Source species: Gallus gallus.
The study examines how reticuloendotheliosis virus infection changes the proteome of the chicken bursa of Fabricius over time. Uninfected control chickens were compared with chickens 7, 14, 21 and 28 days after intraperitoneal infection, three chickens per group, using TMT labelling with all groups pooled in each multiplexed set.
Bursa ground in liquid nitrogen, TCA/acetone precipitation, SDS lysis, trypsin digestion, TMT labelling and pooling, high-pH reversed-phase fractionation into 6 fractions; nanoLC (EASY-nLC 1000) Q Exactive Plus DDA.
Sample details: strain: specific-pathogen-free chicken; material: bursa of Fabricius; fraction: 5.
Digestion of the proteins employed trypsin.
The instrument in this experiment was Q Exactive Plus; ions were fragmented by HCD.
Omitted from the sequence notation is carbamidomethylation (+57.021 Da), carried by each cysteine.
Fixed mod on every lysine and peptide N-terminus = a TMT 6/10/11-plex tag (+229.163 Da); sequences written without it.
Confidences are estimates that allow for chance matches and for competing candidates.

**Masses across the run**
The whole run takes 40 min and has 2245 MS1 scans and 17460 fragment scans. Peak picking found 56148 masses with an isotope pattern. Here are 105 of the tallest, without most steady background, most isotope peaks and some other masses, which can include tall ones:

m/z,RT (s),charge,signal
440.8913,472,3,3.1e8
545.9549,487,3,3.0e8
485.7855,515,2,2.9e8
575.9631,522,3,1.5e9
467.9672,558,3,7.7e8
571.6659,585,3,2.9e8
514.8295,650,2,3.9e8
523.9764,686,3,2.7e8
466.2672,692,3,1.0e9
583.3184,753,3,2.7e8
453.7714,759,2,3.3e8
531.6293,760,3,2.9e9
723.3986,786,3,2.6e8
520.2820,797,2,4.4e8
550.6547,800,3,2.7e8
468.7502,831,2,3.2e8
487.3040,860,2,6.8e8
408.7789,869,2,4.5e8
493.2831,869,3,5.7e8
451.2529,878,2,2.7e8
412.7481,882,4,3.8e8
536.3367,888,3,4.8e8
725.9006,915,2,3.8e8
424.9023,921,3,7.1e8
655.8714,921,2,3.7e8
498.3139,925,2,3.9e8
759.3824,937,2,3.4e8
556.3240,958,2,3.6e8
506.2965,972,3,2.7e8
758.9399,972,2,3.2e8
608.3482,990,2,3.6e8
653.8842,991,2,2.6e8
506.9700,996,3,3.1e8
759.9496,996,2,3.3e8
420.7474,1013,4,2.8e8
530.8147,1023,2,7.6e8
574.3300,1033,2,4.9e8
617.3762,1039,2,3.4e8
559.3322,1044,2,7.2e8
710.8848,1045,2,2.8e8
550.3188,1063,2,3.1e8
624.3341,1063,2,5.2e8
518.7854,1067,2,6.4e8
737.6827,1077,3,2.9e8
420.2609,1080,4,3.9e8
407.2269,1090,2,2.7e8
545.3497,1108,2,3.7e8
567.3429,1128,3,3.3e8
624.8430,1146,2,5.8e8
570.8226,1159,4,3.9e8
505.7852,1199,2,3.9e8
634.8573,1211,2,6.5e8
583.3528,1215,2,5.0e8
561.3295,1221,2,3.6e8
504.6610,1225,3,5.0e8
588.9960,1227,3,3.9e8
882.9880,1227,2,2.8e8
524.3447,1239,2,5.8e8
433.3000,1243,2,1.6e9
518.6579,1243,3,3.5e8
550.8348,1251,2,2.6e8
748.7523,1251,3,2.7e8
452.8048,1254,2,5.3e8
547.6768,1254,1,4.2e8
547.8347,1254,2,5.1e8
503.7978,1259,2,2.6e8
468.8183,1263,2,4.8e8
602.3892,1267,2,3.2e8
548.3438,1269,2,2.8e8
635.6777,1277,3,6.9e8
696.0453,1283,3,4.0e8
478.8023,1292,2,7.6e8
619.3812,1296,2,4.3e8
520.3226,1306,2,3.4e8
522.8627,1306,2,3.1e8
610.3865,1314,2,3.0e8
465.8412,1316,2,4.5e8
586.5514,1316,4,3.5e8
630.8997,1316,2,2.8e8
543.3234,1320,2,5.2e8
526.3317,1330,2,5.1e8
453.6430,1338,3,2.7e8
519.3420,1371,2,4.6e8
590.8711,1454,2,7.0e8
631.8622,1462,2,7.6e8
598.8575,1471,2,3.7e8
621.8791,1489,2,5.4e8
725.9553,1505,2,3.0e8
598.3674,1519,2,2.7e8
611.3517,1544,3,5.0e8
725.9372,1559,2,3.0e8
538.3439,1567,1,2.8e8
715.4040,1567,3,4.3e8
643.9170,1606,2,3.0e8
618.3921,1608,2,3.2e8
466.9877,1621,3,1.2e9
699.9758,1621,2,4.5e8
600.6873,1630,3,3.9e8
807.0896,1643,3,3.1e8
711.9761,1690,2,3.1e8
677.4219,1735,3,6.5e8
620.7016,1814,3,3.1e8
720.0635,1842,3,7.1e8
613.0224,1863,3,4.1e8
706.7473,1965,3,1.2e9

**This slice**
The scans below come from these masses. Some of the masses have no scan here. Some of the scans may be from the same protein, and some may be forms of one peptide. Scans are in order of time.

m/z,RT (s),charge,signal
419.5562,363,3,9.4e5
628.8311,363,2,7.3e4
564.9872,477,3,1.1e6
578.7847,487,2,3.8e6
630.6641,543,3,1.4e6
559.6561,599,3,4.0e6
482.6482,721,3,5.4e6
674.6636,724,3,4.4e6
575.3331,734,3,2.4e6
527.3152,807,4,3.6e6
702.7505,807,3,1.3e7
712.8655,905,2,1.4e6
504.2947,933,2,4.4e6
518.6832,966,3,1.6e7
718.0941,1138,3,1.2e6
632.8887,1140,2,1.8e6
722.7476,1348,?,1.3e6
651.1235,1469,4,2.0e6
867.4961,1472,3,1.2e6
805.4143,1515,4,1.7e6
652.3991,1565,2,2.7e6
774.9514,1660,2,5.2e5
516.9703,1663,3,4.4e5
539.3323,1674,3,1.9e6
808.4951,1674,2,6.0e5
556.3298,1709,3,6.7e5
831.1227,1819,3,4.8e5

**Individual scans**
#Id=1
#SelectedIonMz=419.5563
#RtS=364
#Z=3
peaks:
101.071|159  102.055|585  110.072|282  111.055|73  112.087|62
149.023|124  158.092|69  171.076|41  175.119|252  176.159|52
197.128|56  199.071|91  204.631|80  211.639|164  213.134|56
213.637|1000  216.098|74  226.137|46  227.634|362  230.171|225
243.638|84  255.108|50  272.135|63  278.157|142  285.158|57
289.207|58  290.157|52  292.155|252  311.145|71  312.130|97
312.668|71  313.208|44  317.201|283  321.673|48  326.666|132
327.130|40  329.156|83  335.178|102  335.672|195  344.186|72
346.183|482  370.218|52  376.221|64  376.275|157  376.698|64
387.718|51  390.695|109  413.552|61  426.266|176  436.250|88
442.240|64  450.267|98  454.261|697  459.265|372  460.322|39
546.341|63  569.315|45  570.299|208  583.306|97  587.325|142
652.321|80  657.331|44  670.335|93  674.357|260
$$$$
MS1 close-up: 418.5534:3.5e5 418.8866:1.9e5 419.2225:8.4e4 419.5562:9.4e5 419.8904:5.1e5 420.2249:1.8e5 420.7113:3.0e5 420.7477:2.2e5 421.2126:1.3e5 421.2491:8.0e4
Explained peaks:
  175.119 y1
  346.183 y3
  459.265 y4
  587.325 y5
  674.357 y6
  317.201 b1
  454.261 b2
  227.634 b2++
  583.306 b3
  292.155 b3++
  670.335 b4
  335.672 b4++
  158.092 y1-NH3
  272.135 y2-NH3
  329.156 y3-NH3
  442.240 y4-NH3
  570.299 y5-NH3
  657.331 y6-NH3
  436.250 b2-H2O
  652.321 b4-H2O
  326.666 b4-H2O++
  390.695 b5-H2O++
  289.207 a1
  426.266 a2
  413.552 parent-H2O+++
  216.098 internal SQ
  101.071 imm. Q
  102.055 imm. E
  110.072 imm. H
  112.087 imm. R-NH3
  230.171 intact tag
Proposed peptides:
#1 SHESQLGNR (99%)
Protein: non-specific serine/threonine protein kinase (KSR1, A0A8V1AP60)

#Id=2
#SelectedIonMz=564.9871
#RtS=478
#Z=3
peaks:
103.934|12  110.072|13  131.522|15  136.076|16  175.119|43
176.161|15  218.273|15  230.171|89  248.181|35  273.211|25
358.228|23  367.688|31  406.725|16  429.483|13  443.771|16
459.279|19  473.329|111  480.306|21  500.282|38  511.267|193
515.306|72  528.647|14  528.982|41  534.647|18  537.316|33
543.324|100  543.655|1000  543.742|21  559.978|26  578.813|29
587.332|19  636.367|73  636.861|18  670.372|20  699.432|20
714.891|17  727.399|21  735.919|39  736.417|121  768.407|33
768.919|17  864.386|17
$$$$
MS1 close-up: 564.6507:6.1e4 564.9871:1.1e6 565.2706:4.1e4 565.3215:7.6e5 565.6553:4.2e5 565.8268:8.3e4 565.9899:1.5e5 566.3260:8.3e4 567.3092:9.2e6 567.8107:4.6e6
Explained peaks:
  473.329 y2
  358.228 b1
  459.279 b2
  587.332 b3
  699.432 y4-NH3
  670.372 b4-CH4SO
  543.655 parent-CH4SO+++
  230.171 intact tag
Proposed peptides:
#1 QTQM(+15.99)AATSRPK (90%)
Protein: Heterochromatin protein 1-binding protein 3 (HP1BP3, Q5ZM33)

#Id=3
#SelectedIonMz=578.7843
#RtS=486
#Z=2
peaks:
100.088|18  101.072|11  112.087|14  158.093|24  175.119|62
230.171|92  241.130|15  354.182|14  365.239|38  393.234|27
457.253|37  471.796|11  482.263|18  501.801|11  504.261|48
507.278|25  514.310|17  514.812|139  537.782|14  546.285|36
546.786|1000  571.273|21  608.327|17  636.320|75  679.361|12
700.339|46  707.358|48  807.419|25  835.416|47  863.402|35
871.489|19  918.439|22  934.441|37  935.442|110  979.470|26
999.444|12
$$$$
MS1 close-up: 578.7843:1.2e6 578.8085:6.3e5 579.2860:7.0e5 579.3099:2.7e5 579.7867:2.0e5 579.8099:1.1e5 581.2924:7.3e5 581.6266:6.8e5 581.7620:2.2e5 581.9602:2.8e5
Explained peaks:
  175.119 y1
  393.234 b1
  507.278 b3
  636.320 b4
  707.358 b5
  835.416 b6
  158.093 y1-NH3
  457.253 y4-CH4SO
  700.339 y7-CH4SO
  365.239 a1
  608.327 a4
  679.361 a5
  807.419 a6
  546.786 parent-CH4SO++
  101.072 imm. Q
  112.087 imm. R-NH3
  230.171 intact tag
Proposed peptides:
#1 YGGEAQM(+15.99)R (99%)
Protein: Nuclear pore complex protein Nup155 (NUP155, F1NPS0)

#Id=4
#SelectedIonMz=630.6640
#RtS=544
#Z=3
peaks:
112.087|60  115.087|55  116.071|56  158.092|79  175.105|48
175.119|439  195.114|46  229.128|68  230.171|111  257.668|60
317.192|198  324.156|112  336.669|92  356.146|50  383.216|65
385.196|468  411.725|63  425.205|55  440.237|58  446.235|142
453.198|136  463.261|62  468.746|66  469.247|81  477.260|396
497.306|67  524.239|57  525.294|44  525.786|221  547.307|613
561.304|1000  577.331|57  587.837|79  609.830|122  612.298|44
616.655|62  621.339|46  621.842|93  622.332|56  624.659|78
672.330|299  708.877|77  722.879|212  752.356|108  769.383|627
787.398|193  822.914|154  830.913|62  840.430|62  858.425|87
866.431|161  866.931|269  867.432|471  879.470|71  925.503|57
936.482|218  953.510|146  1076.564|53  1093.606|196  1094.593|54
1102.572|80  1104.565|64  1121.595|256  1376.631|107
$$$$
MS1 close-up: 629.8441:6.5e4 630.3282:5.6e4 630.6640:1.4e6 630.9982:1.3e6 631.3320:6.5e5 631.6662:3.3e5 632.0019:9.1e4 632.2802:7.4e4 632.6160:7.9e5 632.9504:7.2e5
Explained peaks:
  175.119 y1
  317.192 y3
  446.235 y4
  672.330 y6
  336.669 y6++
  769.383 y7
  385.196 y7++
  257.668 b3++
  953.510 b10
  477.260 b10++
  525.786 b11++
  1121.595 b12
  561.304 b12++
  609.830 b13++
  722.879 b15++
  787.398 b16++
  822.914 b17++
  158.092 y1-NH3
  229.128 y2-NH3
  752.356 y7-NH3
  497.306 b3-NH3
  383.216 b7-NH3++
  411.725 b8-NH3++
  879.470 b9-NH3
  440.237 b9-NH3++
  936.482 b10-NH3
  468.746 b10-NH3++
  1104.565 b12-NH3
  1093.606 a12
  624.659 parent-H2O+++
  195.114 internal PP
  324.156 internal PPE
  356.146 internal PEE
  453.198 internal PPEE
  112.087 imm. R-NH3
  230.171 intact tag
Proposed peptides:
#1 GARPGGGGGGPAPPEEAAR (99%)
Protein: Inner nuclear membrane protein Man1 (LEMD3, A0A8V0YHI1)

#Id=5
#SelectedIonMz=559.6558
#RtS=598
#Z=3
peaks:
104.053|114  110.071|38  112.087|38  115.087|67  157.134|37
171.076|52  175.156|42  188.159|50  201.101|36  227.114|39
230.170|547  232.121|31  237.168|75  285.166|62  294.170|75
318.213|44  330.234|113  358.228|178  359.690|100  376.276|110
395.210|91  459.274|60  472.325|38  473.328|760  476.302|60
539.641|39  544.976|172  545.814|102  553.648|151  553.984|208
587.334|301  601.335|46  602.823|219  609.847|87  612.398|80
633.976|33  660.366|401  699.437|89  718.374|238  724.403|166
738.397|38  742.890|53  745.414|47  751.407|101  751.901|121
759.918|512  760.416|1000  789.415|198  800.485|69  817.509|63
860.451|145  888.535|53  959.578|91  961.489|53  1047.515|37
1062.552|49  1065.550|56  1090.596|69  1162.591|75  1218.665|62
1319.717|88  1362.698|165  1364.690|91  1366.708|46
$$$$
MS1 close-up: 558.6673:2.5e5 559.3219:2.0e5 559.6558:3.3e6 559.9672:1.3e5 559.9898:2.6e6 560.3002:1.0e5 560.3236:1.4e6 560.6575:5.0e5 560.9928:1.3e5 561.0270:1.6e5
Compared with scan 2, the neutral mass is about 15.99 Da lighter. Recurring here: scan 2's b1, b2, b3 and y2.
Explained peaks:
  376.276 y1
  473.328 y2
  237.168 y2++
  817.509 y5
  888.535 y6
  959.578 y7
  545.814 y8++
  1218.665 y9
  609.847 y9++
  1319.717 y10
  660.366 y10++
  358.228 b1
  459.274 b2
  587.334 b3
  718.374 b4
  789.415 b5
  860.451 b6
  961.489 b7
  602.823 b9++
  612.398 y3-NH3
  699.437 y4-NH3
  800.485 y5-NH3
  601.335 y9-NH3++
  330.234 a1
  553.648 parent-H2O+++
  553.984 parent-NH3+++
  104.053 imm. M
  112.087 imm. R-NH3
  230.170 intact tag
Proposed peptides:
#1 QTQMAATSRPK (99%)
Protein: Heterochromatin protein 1-binding protein 3 (HP1BP3, Q5ZM33)

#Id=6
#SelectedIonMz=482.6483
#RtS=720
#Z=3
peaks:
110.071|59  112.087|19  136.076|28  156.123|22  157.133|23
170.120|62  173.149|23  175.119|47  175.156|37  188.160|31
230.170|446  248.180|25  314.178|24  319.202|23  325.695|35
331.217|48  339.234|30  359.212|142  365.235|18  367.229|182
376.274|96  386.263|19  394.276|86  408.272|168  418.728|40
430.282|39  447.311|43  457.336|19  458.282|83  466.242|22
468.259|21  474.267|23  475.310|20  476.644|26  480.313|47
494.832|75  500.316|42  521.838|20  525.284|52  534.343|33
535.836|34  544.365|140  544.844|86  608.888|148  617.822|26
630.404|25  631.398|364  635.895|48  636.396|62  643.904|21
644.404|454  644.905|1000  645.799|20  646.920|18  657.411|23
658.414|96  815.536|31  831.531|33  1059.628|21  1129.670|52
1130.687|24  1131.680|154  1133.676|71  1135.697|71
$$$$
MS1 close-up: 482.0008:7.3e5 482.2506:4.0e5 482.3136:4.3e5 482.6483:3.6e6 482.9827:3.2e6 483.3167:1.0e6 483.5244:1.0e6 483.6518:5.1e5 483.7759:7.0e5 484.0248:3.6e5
Explained peaks:
  376.274 y1
  447.311 y2
  534.343 y3
  631.398 y4
  494.832 y5++
  544.365 y6++
  359.212 b1
  458.282 b2
  815.536 b3
  408.272 b3++
  500.316 b5++
  535.836 b6++
  331.217 a1
  430.282 a2
  476.644 parent-H2O+++
  230.170 intact tag
Proposed peptides:
#1 EVKPSAK (99%)
Protein: Heterochromatin protein 1-binding protein 3 (HP1BP3, Q5ZM33)

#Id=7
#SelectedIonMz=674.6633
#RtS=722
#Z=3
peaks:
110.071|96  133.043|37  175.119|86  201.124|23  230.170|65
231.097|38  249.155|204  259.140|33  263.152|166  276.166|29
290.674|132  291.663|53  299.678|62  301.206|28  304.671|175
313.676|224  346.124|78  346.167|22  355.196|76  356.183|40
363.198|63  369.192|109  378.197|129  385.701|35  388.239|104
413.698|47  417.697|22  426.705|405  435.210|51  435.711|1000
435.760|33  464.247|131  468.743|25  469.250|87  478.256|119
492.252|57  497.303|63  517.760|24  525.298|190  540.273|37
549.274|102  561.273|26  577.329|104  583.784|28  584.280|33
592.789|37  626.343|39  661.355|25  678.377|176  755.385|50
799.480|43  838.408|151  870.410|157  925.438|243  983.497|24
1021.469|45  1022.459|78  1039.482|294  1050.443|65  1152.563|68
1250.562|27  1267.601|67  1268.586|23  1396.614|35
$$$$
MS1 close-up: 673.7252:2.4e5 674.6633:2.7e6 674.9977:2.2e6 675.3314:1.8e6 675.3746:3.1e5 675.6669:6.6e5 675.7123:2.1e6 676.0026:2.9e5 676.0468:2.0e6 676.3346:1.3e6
Explained peaks:
  175.119 y1
  276.166 y2
  363.198 y3
  464.247 y4
  577.329 y5
  678.377 y6
  838.408 y7
  925.438 y8
  1039.482 y9
  1152.563 y10
  1267.601 y11
  301.206 b1
  388.239 b2
  525.298 b3
  263.152 b3++
  626.343 b4
  313.676 b4++
  755.385 b5
  378.197 b5++
  870.410 b6
  435.711 b6++
  983.497 b7
  492.252 b7++
  549.274 b8++
  592.789 b9++
  259.140 y2-NH3
  661.355 y6-NH3
  1021.469 y9-H2O
  1022.459 y9-NH3
  1250.562 y11-NH3
  304.671 b4-H2O++
  369.192 b5-H2O++
  426.705 b6-H2O++
  540.273 b8-H2O++
  583.784 b9-H2O++
  584.280 b9-NH3++
  497.303 a3
  231.097 internal TE
  346.124 internal TED
  110.071 imm. H
  133.043 imm. C(cam)
  230.170 intact tag
Proposed peptides:
#1 ASHTEDINSCTLTSTR (99%)
Protein: RAF proto-oncogene serine/threonine-protein kinase (RAF1, P05625)

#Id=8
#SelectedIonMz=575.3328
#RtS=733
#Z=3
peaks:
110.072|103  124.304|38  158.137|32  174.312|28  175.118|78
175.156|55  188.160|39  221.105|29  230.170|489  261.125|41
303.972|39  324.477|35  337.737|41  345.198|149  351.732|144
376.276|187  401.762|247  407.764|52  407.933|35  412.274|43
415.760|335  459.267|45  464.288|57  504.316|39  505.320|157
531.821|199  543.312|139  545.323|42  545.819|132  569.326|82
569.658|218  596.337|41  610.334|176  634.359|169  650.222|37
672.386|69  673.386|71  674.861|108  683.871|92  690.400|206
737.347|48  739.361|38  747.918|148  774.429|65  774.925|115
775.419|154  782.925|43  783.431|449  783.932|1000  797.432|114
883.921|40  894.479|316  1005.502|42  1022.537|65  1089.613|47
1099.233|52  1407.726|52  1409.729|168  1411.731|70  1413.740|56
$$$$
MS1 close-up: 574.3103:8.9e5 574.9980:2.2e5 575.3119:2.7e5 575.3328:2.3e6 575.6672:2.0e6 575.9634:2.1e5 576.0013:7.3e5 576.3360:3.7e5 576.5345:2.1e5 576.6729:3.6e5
Explained peaks:
  376.276 y1
  505.320 y2
  634.359 y3
  797.432 y4
  894.479 y5
  1022.537 y6
  690.400 y7++
  345.198 b1
  351.732 b2++
  415.760 b3++
  464.288 b4++
  545.819 b5++
  610.334 b6++
  674.861 b7++
  1005.502 y6-NH3
  569.326 parent-H2O+++
  569.658 parent-NH3+++
  230.170 intact tag
Proposed peptides:
#1 DKQPYEQ(+0.98)K (99%)
Protein: High mobility group protein B2 (HMGB2, P26584)

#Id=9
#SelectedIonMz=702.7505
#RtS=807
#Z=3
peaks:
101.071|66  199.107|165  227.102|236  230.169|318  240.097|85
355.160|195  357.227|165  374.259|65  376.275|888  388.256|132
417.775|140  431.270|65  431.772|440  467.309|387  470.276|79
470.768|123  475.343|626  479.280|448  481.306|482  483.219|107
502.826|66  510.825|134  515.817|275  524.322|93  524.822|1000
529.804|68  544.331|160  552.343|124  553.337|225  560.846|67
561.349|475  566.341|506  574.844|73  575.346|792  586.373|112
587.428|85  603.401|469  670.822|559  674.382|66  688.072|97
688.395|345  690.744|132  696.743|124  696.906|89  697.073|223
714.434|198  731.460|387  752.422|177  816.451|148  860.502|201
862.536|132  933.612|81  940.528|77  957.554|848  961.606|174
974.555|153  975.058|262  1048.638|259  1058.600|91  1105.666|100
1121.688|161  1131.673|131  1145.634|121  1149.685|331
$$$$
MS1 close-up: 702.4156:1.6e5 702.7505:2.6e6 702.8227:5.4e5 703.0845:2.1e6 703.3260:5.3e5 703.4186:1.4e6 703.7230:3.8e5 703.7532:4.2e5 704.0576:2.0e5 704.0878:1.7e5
Explained peaks:
  376.275 y1
  475.343 y2
  603.401 y3
  731.460 y4
  860.502 y5
  957.554 y6
  479.280 y6++
  1058.600 y7
  529.804 y7++
  1145.634 y8
  587.428 b1
  388.256 b3++
  862.536 b4
  431.772 b4++
  961.606 b5
  481.306 b5++
  1048.638 b6
  524.822 b6++
  1149.685 b7
  575.346 b7++
  688.395 b9++
  752.422 b10++
  816.451 b11++
  586.373 y3-NH3
  714.434 y4-NH3
  940.528 y6-NH3
  470.276 y6-H2O++
  470.768 y6-NH3++
  515.817 b6-H2O++
  1131.673 b7-H2O
  566.341 b7-H2O++
  933.612 a5
  1121.688 a7
  696.743 parent-H2O+++
  697.073 parent-NH3+++
  199.107 internal TP
  227.102 internal PE
  355.160 internal PEQ
  483.219 internal PEQQ
  101.071 imm. Q
  230.169 intact tag
Proposed peptides:
#1 KSTSVSTPEQQVK (99%)
Protein: Heterochromatin protein 1-binding protein 3 (HP1BP3, Q5ZM33)

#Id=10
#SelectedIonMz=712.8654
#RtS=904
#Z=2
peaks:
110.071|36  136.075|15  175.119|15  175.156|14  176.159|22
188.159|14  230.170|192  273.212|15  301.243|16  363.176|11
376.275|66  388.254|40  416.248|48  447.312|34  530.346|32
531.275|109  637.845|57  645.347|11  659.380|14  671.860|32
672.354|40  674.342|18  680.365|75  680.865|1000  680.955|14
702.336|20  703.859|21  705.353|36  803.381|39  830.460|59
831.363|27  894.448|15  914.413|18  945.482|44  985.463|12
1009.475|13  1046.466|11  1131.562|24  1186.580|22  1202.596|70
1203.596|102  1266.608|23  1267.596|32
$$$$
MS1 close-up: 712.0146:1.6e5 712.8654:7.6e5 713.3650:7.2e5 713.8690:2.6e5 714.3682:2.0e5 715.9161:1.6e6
Explained peaks:
  376.275 y1
  447.312 y2
  894.448 y6
  1009.475 y7
  416.248 b1
  531.275 b2
  702.336 b4
  530.346 y3-CH4SO
  830.460 y6-CH4SO
  945.482 y7-CH4SO
  914.413 b6-CH4SO
  388.254 a1
  674.342 a4
  680.865 parent-CH4SO++
  703.859 parent-H2O++
  230.170 intact tag
Proposed peptides:
#1 WDGNEM(+15.99)AK (90%)
Protein: BRISC and BRCA1-A complex member 2 (BABAM2, Q5ZML0)

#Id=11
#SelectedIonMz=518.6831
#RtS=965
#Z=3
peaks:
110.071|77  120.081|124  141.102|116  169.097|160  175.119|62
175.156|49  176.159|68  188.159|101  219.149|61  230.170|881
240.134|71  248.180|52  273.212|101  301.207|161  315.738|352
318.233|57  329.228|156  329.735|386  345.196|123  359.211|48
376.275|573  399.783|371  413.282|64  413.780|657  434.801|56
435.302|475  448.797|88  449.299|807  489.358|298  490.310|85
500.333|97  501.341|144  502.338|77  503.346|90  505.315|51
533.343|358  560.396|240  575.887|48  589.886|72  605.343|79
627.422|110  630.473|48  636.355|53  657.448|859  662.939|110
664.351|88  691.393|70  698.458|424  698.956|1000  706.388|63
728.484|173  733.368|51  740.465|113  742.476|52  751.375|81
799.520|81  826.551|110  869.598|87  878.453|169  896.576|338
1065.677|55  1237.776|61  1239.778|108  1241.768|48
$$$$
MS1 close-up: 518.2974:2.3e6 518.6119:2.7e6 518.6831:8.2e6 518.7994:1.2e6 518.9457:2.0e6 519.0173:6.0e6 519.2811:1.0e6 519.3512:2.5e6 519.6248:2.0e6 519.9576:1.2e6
Explained peaks:
  376.275 y1
  489.358 y2
  560.396 y3
  657.448 y4
  329.228 y4++
  728.484 y5
  799.520 y6
  896.576 y7
  627.422 y8++
  301.207 b1
  329.735 b2++
  826.551 b4
  413.780 b4++
  449.299 b5++
  1065.677 b7
  533.343 b7++
  589.886 b8++
  273.212 a1
  630.473 a2
  141.102 internal PA-CO
  169.097 internal PA
  240.134 internal PAA
  230.170 intact tag
Proposed peptides:
#1 AKPAAPAIK (99%)
Protein: Heterochromatin protein 1-binding protein 3 (HP1BP3, Q5ZM33)

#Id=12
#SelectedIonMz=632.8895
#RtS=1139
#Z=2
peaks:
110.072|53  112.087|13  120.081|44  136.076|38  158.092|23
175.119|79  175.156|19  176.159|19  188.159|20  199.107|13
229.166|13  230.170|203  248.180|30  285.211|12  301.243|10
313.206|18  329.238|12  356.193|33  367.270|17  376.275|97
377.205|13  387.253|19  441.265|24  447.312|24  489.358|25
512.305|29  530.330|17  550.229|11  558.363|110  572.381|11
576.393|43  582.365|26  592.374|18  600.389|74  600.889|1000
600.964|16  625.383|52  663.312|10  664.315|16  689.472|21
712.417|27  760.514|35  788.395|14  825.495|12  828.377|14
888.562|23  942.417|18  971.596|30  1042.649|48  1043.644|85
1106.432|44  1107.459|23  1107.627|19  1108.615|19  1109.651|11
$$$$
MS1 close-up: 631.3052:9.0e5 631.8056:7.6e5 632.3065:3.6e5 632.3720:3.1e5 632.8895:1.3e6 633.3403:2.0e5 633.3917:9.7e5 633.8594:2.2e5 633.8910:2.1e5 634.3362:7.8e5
Explained peaks:
  376.275 y1
  489.358 y2
  576.393 y3
  689.472 y4
  760.514 y5
  888.562 y6
  377.205 b1
  441.265 b2-CH4SO
  512.305 b3-CH4SO
  625.383 b4-CH4SO
  712.417 b5-CH4SO
  825.495 b6-CH4SO
  600.889 parent-CH4SO++
  230.170 intact tag
Proposed peptides:
#1 M(+15.99)QALSLK (90%)
Protein: Nuclear pore complex protein Nup155 (NUP155, F1NPS0)

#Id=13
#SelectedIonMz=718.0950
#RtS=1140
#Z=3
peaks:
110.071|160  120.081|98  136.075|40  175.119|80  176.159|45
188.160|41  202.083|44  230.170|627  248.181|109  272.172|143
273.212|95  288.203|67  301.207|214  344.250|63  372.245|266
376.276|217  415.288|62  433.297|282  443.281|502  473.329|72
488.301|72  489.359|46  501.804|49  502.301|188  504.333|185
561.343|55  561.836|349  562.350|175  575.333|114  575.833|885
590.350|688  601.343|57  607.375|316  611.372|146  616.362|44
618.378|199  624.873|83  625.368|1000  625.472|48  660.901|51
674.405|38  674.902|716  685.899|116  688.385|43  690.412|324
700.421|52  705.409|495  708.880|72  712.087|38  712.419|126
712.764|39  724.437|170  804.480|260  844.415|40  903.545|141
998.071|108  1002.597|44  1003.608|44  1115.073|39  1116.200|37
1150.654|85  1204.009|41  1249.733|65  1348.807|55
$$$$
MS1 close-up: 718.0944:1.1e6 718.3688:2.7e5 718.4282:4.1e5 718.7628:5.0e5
Explained peaks:
  376.276 y1
  433.297 y2
  504.333 y3
  618.378 y4
  705.409 y5
  804.480 y6
  903.545 y7
  501.804 y8++
  502.301 b7++
  1150.654 b8
  575.833 b8++
  1249.733 b9
  625.368 b9++
  1348.807 b10
  674.902 b10++
  724.437 b11++
  415.288 y2-H2O
  601.343 y4-NH3
  688.385 y5-NH3
  616.362 b9-H2O++
  712.087 parent-H2O+++
  712.419 parent-NH3+++
  202.083 internal SN
  120.081 imm. F
  230.170 intact tag
Proposed peptides:
#1 GKGASGSFVVVSNAGK (99%)
Protein: Heterochromatin protein 1-binding protein 3 (HP1BP3, Q5ZM33)

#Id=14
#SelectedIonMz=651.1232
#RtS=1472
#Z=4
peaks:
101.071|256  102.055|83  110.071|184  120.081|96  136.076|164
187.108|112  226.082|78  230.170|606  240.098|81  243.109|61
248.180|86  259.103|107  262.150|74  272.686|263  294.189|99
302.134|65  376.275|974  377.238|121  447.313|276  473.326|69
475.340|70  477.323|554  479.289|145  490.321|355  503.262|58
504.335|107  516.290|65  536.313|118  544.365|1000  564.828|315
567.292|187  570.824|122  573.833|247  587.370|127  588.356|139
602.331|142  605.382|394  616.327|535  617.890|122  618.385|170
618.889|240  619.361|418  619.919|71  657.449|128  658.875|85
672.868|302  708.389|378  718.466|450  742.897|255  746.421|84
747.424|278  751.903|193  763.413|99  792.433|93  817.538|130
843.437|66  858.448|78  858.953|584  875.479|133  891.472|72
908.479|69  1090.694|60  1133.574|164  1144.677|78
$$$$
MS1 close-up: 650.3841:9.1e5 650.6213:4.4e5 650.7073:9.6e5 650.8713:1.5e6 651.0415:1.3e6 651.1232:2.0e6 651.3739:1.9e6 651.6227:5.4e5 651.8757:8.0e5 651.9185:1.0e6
Explained peaks:
  376.275 y1
  447.313 y2
  544.365 y3
  272.686 y3++
  657.449 y4
  479.289 b5++
  536.313 b6++
  616.327 b7++
  672.868 b8++
  708.389 b9++
  751.903 b10++
  858.953 b12++
  908.479 b13++
  742.897 b10-H2O++
  792.433 b11-H2O++
  302.134 internal SVD
  101.071 imm. Q
  230.170 intact tag
Proposed peptides:
#1 AKPSDNCIASVDVQLPAK at M+1 (99%)
Protein: Amine oxidase (AOC3, A0A1D5PTV1)

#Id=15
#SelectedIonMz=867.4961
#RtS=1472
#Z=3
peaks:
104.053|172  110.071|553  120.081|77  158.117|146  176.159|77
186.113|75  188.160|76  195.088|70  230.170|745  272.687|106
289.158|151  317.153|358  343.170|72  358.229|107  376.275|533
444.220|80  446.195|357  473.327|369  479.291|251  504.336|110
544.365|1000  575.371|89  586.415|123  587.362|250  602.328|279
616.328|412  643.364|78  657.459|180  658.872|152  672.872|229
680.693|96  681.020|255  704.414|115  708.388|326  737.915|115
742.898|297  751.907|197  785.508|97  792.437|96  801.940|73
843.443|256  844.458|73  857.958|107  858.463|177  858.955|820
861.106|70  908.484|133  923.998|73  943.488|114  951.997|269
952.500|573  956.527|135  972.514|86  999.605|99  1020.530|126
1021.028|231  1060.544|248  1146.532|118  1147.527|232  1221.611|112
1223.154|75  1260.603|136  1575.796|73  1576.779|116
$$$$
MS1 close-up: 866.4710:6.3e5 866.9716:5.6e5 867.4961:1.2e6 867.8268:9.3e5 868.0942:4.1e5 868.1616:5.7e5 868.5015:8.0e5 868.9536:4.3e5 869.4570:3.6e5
Explained peaks:
  376.275 y1
  544.365 y3
  272.687 y3++
  785.508 y5
  999.605 y7
  479.291 b5++
  616.328 b7++
  672.872 b8++
  708.388 b9++
  751.907 b10++
  858.955 b12++
  908.484 b13++
  972.514 b14++
  742.898 b10-H2O++
  792.437 b11-H2O++
  230.170 intact tag
Proposed peptides:
#1 AKPSDNCIASVDVQLPAK (98%)
Protein: Amine oxidase (AOC3, A0A1D5PTV1)

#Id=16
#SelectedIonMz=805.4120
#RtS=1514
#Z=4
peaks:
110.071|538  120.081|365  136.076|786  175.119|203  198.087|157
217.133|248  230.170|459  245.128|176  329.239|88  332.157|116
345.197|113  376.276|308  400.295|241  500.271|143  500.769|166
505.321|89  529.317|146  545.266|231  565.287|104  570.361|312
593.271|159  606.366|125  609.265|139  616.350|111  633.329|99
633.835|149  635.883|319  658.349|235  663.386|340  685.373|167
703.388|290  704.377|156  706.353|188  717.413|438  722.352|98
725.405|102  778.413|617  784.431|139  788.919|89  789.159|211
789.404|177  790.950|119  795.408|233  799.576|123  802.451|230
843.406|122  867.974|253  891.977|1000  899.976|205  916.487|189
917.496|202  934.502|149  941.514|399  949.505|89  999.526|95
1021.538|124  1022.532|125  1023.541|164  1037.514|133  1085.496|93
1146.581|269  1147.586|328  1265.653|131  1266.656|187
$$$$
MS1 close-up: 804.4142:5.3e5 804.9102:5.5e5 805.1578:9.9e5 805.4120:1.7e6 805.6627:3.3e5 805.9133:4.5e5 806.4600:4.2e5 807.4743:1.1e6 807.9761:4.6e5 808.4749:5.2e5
Explained peaks:
  175.119 y1
  609.265 y5
  722.352 y6
  329.239 b1
  799.576 b3
  400.295 b3++
  570.361 b7++
  635.883 b8++
  717.413 b9++
  790.950 b10++
  891.977 b12++
  941.514 b13++
  545.266 y5-CH4SO
  658.349 y6-CH4SO
  795.408 y7-CH4SO
  1037.514 y9-CH4SO
  110.071 imm. H
  120.081 imm. F
  136.076 imm. Y
  230.170 intact tag
Proposed peptides:
#1 VLKPGGEMYFSDVYANQHLSEAM(+15.99)R at M+2 (85%)
Protein: Arsenite methyltransferase (AS3MT, A0A8V0YYR3)

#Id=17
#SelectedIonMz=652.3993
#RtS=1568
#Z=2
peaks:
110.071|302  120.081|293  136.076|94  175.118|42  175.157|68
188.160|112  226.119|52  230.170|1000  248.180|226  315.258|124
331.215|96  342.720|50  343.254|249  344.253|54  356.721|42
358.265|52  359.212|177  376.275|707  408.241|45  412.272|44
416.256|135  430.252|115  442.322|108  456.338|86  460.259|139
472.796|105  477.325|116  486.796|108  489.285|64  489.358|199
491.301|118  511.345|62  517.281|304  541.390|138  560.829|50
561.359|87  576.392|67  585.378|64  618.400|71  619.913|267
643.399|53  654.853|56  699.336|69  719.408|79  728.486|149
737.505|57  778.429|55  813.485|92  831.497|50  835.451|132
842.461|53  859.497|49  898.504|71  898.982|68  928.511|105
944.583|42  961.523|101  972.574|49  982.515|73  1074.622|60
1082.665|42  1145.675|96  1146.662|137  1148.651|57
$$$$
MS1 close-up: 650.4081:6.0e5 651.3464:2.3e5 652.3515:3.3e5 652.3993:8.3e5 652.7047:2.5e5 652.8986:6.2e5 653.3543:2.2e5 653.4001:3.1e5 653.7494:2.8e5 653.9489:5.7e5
Explained peaks:
  376.275 y1
  491.301 y2
  719.408 y4
  961.523 y6
  343.254 b1
  456.338 b2
  585.378 b3
  813.485 b5
  928.511 b6
  358.265 y1-H2O
  315.258 a1
  643.399 parent-H2O++
  230.170 intact tag
Proposed peptides:
#1 LLEIDDK (65%)
#2 ILEDDLK (25%)
More than one peptide fits the precursor and some of the fragments.
Protein: rRNA methyltransferase 2, mitochondrial (MRM2, A0A8V0ZAX4), if the peptide is right

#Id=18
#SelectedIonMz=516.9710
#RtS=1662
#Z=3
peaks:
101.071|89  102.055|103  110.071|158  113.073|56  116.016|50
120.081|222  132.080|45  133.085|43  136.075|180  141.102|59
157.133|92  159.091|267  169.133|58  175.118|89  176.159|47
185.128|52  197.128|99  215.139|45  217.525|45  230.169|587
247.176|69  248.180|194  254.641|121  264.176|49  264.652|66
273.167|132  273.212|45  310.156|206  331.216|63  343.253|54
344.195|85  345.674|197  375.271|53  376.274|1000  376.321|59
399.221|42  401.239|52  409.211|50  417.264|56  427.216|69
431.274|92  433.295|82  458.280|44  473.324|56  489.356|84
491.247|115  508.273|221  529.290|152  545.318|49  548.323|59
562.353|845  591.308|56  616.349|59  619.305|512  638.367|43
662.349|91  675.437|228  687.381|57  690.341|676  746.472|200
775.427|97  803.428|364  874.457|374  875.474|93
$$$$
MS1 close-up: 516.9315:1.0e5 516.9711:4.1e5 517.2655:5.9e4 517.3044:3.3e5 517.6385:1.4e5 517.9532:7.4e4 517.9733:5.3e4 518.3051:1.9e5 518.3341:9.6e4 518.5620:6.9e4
Explained peaks:
  376.274 y1
  562.353 y2
  675.437 y3
  746.472 y4
  331.216 b1
  491.247 b2
  619.305 b3
  690.341 b4
  803.428 b5
  874.457 b6
  273.167 y2-NH3++
  591.308 a3
  662.349 a4
  775.427 a5
  157.133 internal AL-CO
  185.128 internal AL
  101.071 imm. Q
  159.091 imm. W
  230.169 intact tag
Proposed peptides:
#1 TCQALALWK (99%)
Protein: Nuclear pore complex protein Nup155 (NUP155, F1NPS0)

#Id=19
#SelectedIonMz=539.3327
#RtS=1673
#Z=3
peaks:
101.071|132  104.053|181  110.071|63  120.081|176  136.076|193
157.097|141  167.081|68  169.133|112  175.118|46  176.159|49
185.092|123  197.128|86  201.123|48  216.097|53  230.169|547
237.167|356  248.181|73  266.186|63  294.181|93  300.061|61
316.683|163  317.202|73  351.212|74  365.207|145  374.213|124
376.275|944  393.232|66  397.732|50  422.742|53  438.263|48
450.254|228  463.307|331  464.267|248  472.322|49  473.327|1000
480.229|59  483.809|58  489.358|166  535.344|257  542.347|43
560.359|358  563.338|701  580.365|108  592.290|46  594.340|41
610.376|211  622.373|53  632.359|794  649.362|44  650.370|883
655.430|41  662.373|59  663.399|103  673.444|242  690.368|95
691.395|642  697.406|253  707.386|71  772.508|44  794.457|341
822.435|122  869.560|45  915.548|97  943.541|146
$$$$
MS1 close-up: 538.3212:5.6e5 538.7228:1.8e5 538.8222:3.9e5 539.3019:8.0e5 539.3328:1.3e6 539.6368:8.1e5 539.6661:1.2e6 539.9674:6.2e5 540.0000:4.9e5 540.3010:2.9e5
Explained peaks:
  376.275 y1
  473.327 y2
  237.167 y2++
  560.359 y3
  673.444 y4
  772.508 y5
  869.560 y6
  483.809 y7++
  317.202 b1
  464.267 b2
  563.338 b3
  650.370 b4
  943.541 b7
  542.347 y3-H2O
  655.430 y4-H2O
  632.359 b4-H2O
  535.344 a3
  622.373 a4
  915.548 a7
  157.097 internal SP-CO
  167.081 internal SP-H2O
  169.133 internal PV-CO
  185.092 internal SP
  197.128 internal PV
  201.123 internal LS
  294.181 internal PPV
  120.081 imm. F
  230.169 intact tag
Proposed peptides:
#1 SFVSPPVLSPK (99%)
Protein: N-alpha-acetyltransferase 35, NatC auxiliary subunit (NAA35, Q5ZHV2)

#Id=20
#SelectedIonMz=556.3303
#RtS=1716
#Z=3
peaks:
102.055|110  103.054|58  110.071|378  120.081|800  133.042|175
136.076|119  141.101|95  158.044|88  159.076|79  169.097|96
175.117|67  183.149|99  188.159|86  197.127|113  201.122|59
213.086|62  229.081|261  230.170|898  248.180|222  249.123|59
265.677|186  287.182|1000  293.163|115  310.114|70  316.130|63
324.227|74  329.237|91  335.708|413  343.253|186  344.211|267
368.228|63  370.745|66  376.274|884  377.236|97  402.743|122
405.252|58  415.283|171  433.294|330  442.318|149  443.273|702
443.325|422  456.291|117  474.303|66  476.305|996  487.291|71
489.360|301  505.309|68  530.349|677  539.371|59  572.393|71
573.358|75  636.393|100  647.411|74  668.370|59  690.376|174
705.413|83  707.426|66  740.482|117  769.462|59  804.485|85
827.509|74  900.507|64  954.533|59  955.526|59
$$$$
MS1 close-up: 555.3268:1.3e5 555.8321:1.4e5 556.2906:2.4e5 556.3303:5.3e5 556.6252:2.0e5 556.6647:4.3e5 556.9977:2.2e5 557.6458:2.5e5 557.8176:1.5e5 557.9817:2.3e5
Explained peaks: no assignments
Proposed peptides: not identified

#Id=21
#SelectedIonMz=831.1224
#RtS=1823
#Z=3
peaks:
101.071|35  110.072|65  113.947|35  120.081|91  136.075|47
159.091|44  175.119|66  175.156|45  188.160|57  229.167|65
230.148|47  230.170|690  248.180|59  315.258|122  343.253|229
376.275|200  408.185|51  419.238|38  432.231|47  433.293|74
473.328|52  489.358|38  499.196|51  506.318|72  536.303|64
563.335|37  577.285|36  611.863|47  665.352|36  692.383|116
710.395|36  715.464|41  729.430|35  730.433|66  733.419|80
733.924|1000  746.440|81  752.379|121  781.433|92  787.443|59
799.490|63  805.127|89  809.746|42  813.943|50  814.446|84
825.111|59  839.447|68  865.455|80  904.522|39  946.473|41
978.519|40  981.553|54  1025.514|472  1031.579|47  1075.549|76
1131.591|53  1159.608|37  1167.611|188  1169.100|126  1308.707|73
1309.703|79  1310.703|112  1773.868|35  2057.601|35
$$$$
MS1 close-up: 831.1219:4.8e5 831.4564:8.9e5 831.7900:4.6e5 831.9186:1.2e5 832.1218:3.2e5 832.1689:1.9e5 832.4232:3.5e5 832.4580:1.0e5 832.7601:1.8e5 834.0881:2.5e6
Explained peaks:
  376.275 y1
  536.303 y2
  665.352 y3
  752.379 y4
  865.455 y5
  611.863 y6++
  733.924 y8++
  343.253 b1
  506.318 b2
  563.335 b3
  692.383 b4
  839.447 b5
  1025.514 b7
  813.943 b10++
  978.519 b13++
  315.258 a1
  825.111 parent-H2O+++
  715.464 internal PFKL
  120.081 imm. F
  136.075 imm. Y
  230.170 intact tag
  814.446 b10++ 13C
Proposed peptides:
#1 LYGEFADPFKLSECK (99%)
Protein: Nuclear pore complex protein Nup155 (NUP155, F1NPS0)

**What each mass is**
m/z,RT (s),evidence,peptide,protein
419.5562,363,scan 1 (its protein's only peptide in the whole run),SHESQLGNR,KSR1 (rests on one peptide)
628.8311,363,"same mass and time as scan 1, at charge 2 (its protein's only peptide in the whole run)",SHESQLGNR,KSR1 (rests on one peptide)
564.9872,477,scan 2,QTQM(+15.99)AATSRPK,HP1BP3
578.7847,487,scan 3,YGGEAQM(+15.99)R,NUP155
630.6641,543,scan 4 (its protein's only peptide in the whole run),GARPGGGGGGPAPPEEAAR,LEMD3 (rests on one peptide)
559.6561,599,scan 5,QTQMAATSRPK,HP1BP3
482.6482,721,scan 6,EVKPSAK,HP1BP3
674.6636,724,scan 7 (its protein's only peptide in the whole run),ASHTEDINSCTLTSTR,RAF1 (rests on one peptide)
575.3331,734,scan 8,DKQPYEQ(+0.98)K,HMGB2
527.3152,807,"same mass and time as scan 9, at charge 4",KSTSVSTPEQQVK,HP1BP3
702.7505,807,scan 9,KSTSVSTPEQQVK,HP1BP3
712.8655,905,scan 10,WDGNEM(+15.99)AK,BABAM2
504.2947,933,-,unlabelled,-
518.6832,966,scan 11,AKPAAPAIK,HP1BP3
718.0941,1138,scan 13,GKGASGSFVVVSNAGK,HP1BP3
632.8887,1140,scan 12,M(+15.99)QALSLK,NUP155
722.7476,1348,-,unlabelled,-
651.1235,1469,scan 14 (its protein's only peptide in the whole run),AKPSDNCIASVDVQLPAK at M+1,AOC3 (rests on one peptide)
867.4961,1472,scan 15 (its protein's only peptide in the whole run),AKPSDNCIASVDVQLPAK,AOC3 (rests on one peptide)
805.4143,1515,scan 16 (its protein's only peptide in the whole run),VLKPGGEMYFSDVYANQHLSEAM(+15.99)R at M+2,AS3MT (rests on one peptide)
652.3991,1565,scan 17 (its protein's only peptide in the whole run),LLEIDDK (uncertain),"MRM2, if the peptide is right (rests on one peptide)"
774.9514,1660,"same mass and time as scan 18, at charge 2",TCQALALWK,NUP155
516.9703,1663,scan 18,TCQALALWK,NUP155
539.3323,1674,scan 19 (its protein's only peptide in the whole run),SFVSPPVLSPK,NAA35 (rests on one peptide)
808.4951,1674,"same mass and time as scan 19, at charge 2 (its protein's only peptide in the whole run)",SFVSPPVLSPK,NAA35 (rests on one peptide)
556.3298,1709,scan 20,unlabelled,-
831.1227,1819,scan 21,LYGEFADPFKLSECK,NUP155

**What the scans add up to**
- Scans 2, 5, 6, 9, 11 and 13: 5 peptides of Heterochromatin protein 1-binding protein 3 (HP1BP3, Q5ZM33). These scans cover residues 151-161, 222-237, 247-259, 514-522 and 540-546 of its 559 residues.
- Scans 3, 12, 18 and 21: 4 peptides of Nuclear pore complex protein Nup155 (NUP155, F1NPS0). These scans cover residues 569-576, 787-795, 1187-1201 and 1240-1246 of its 1388 residues.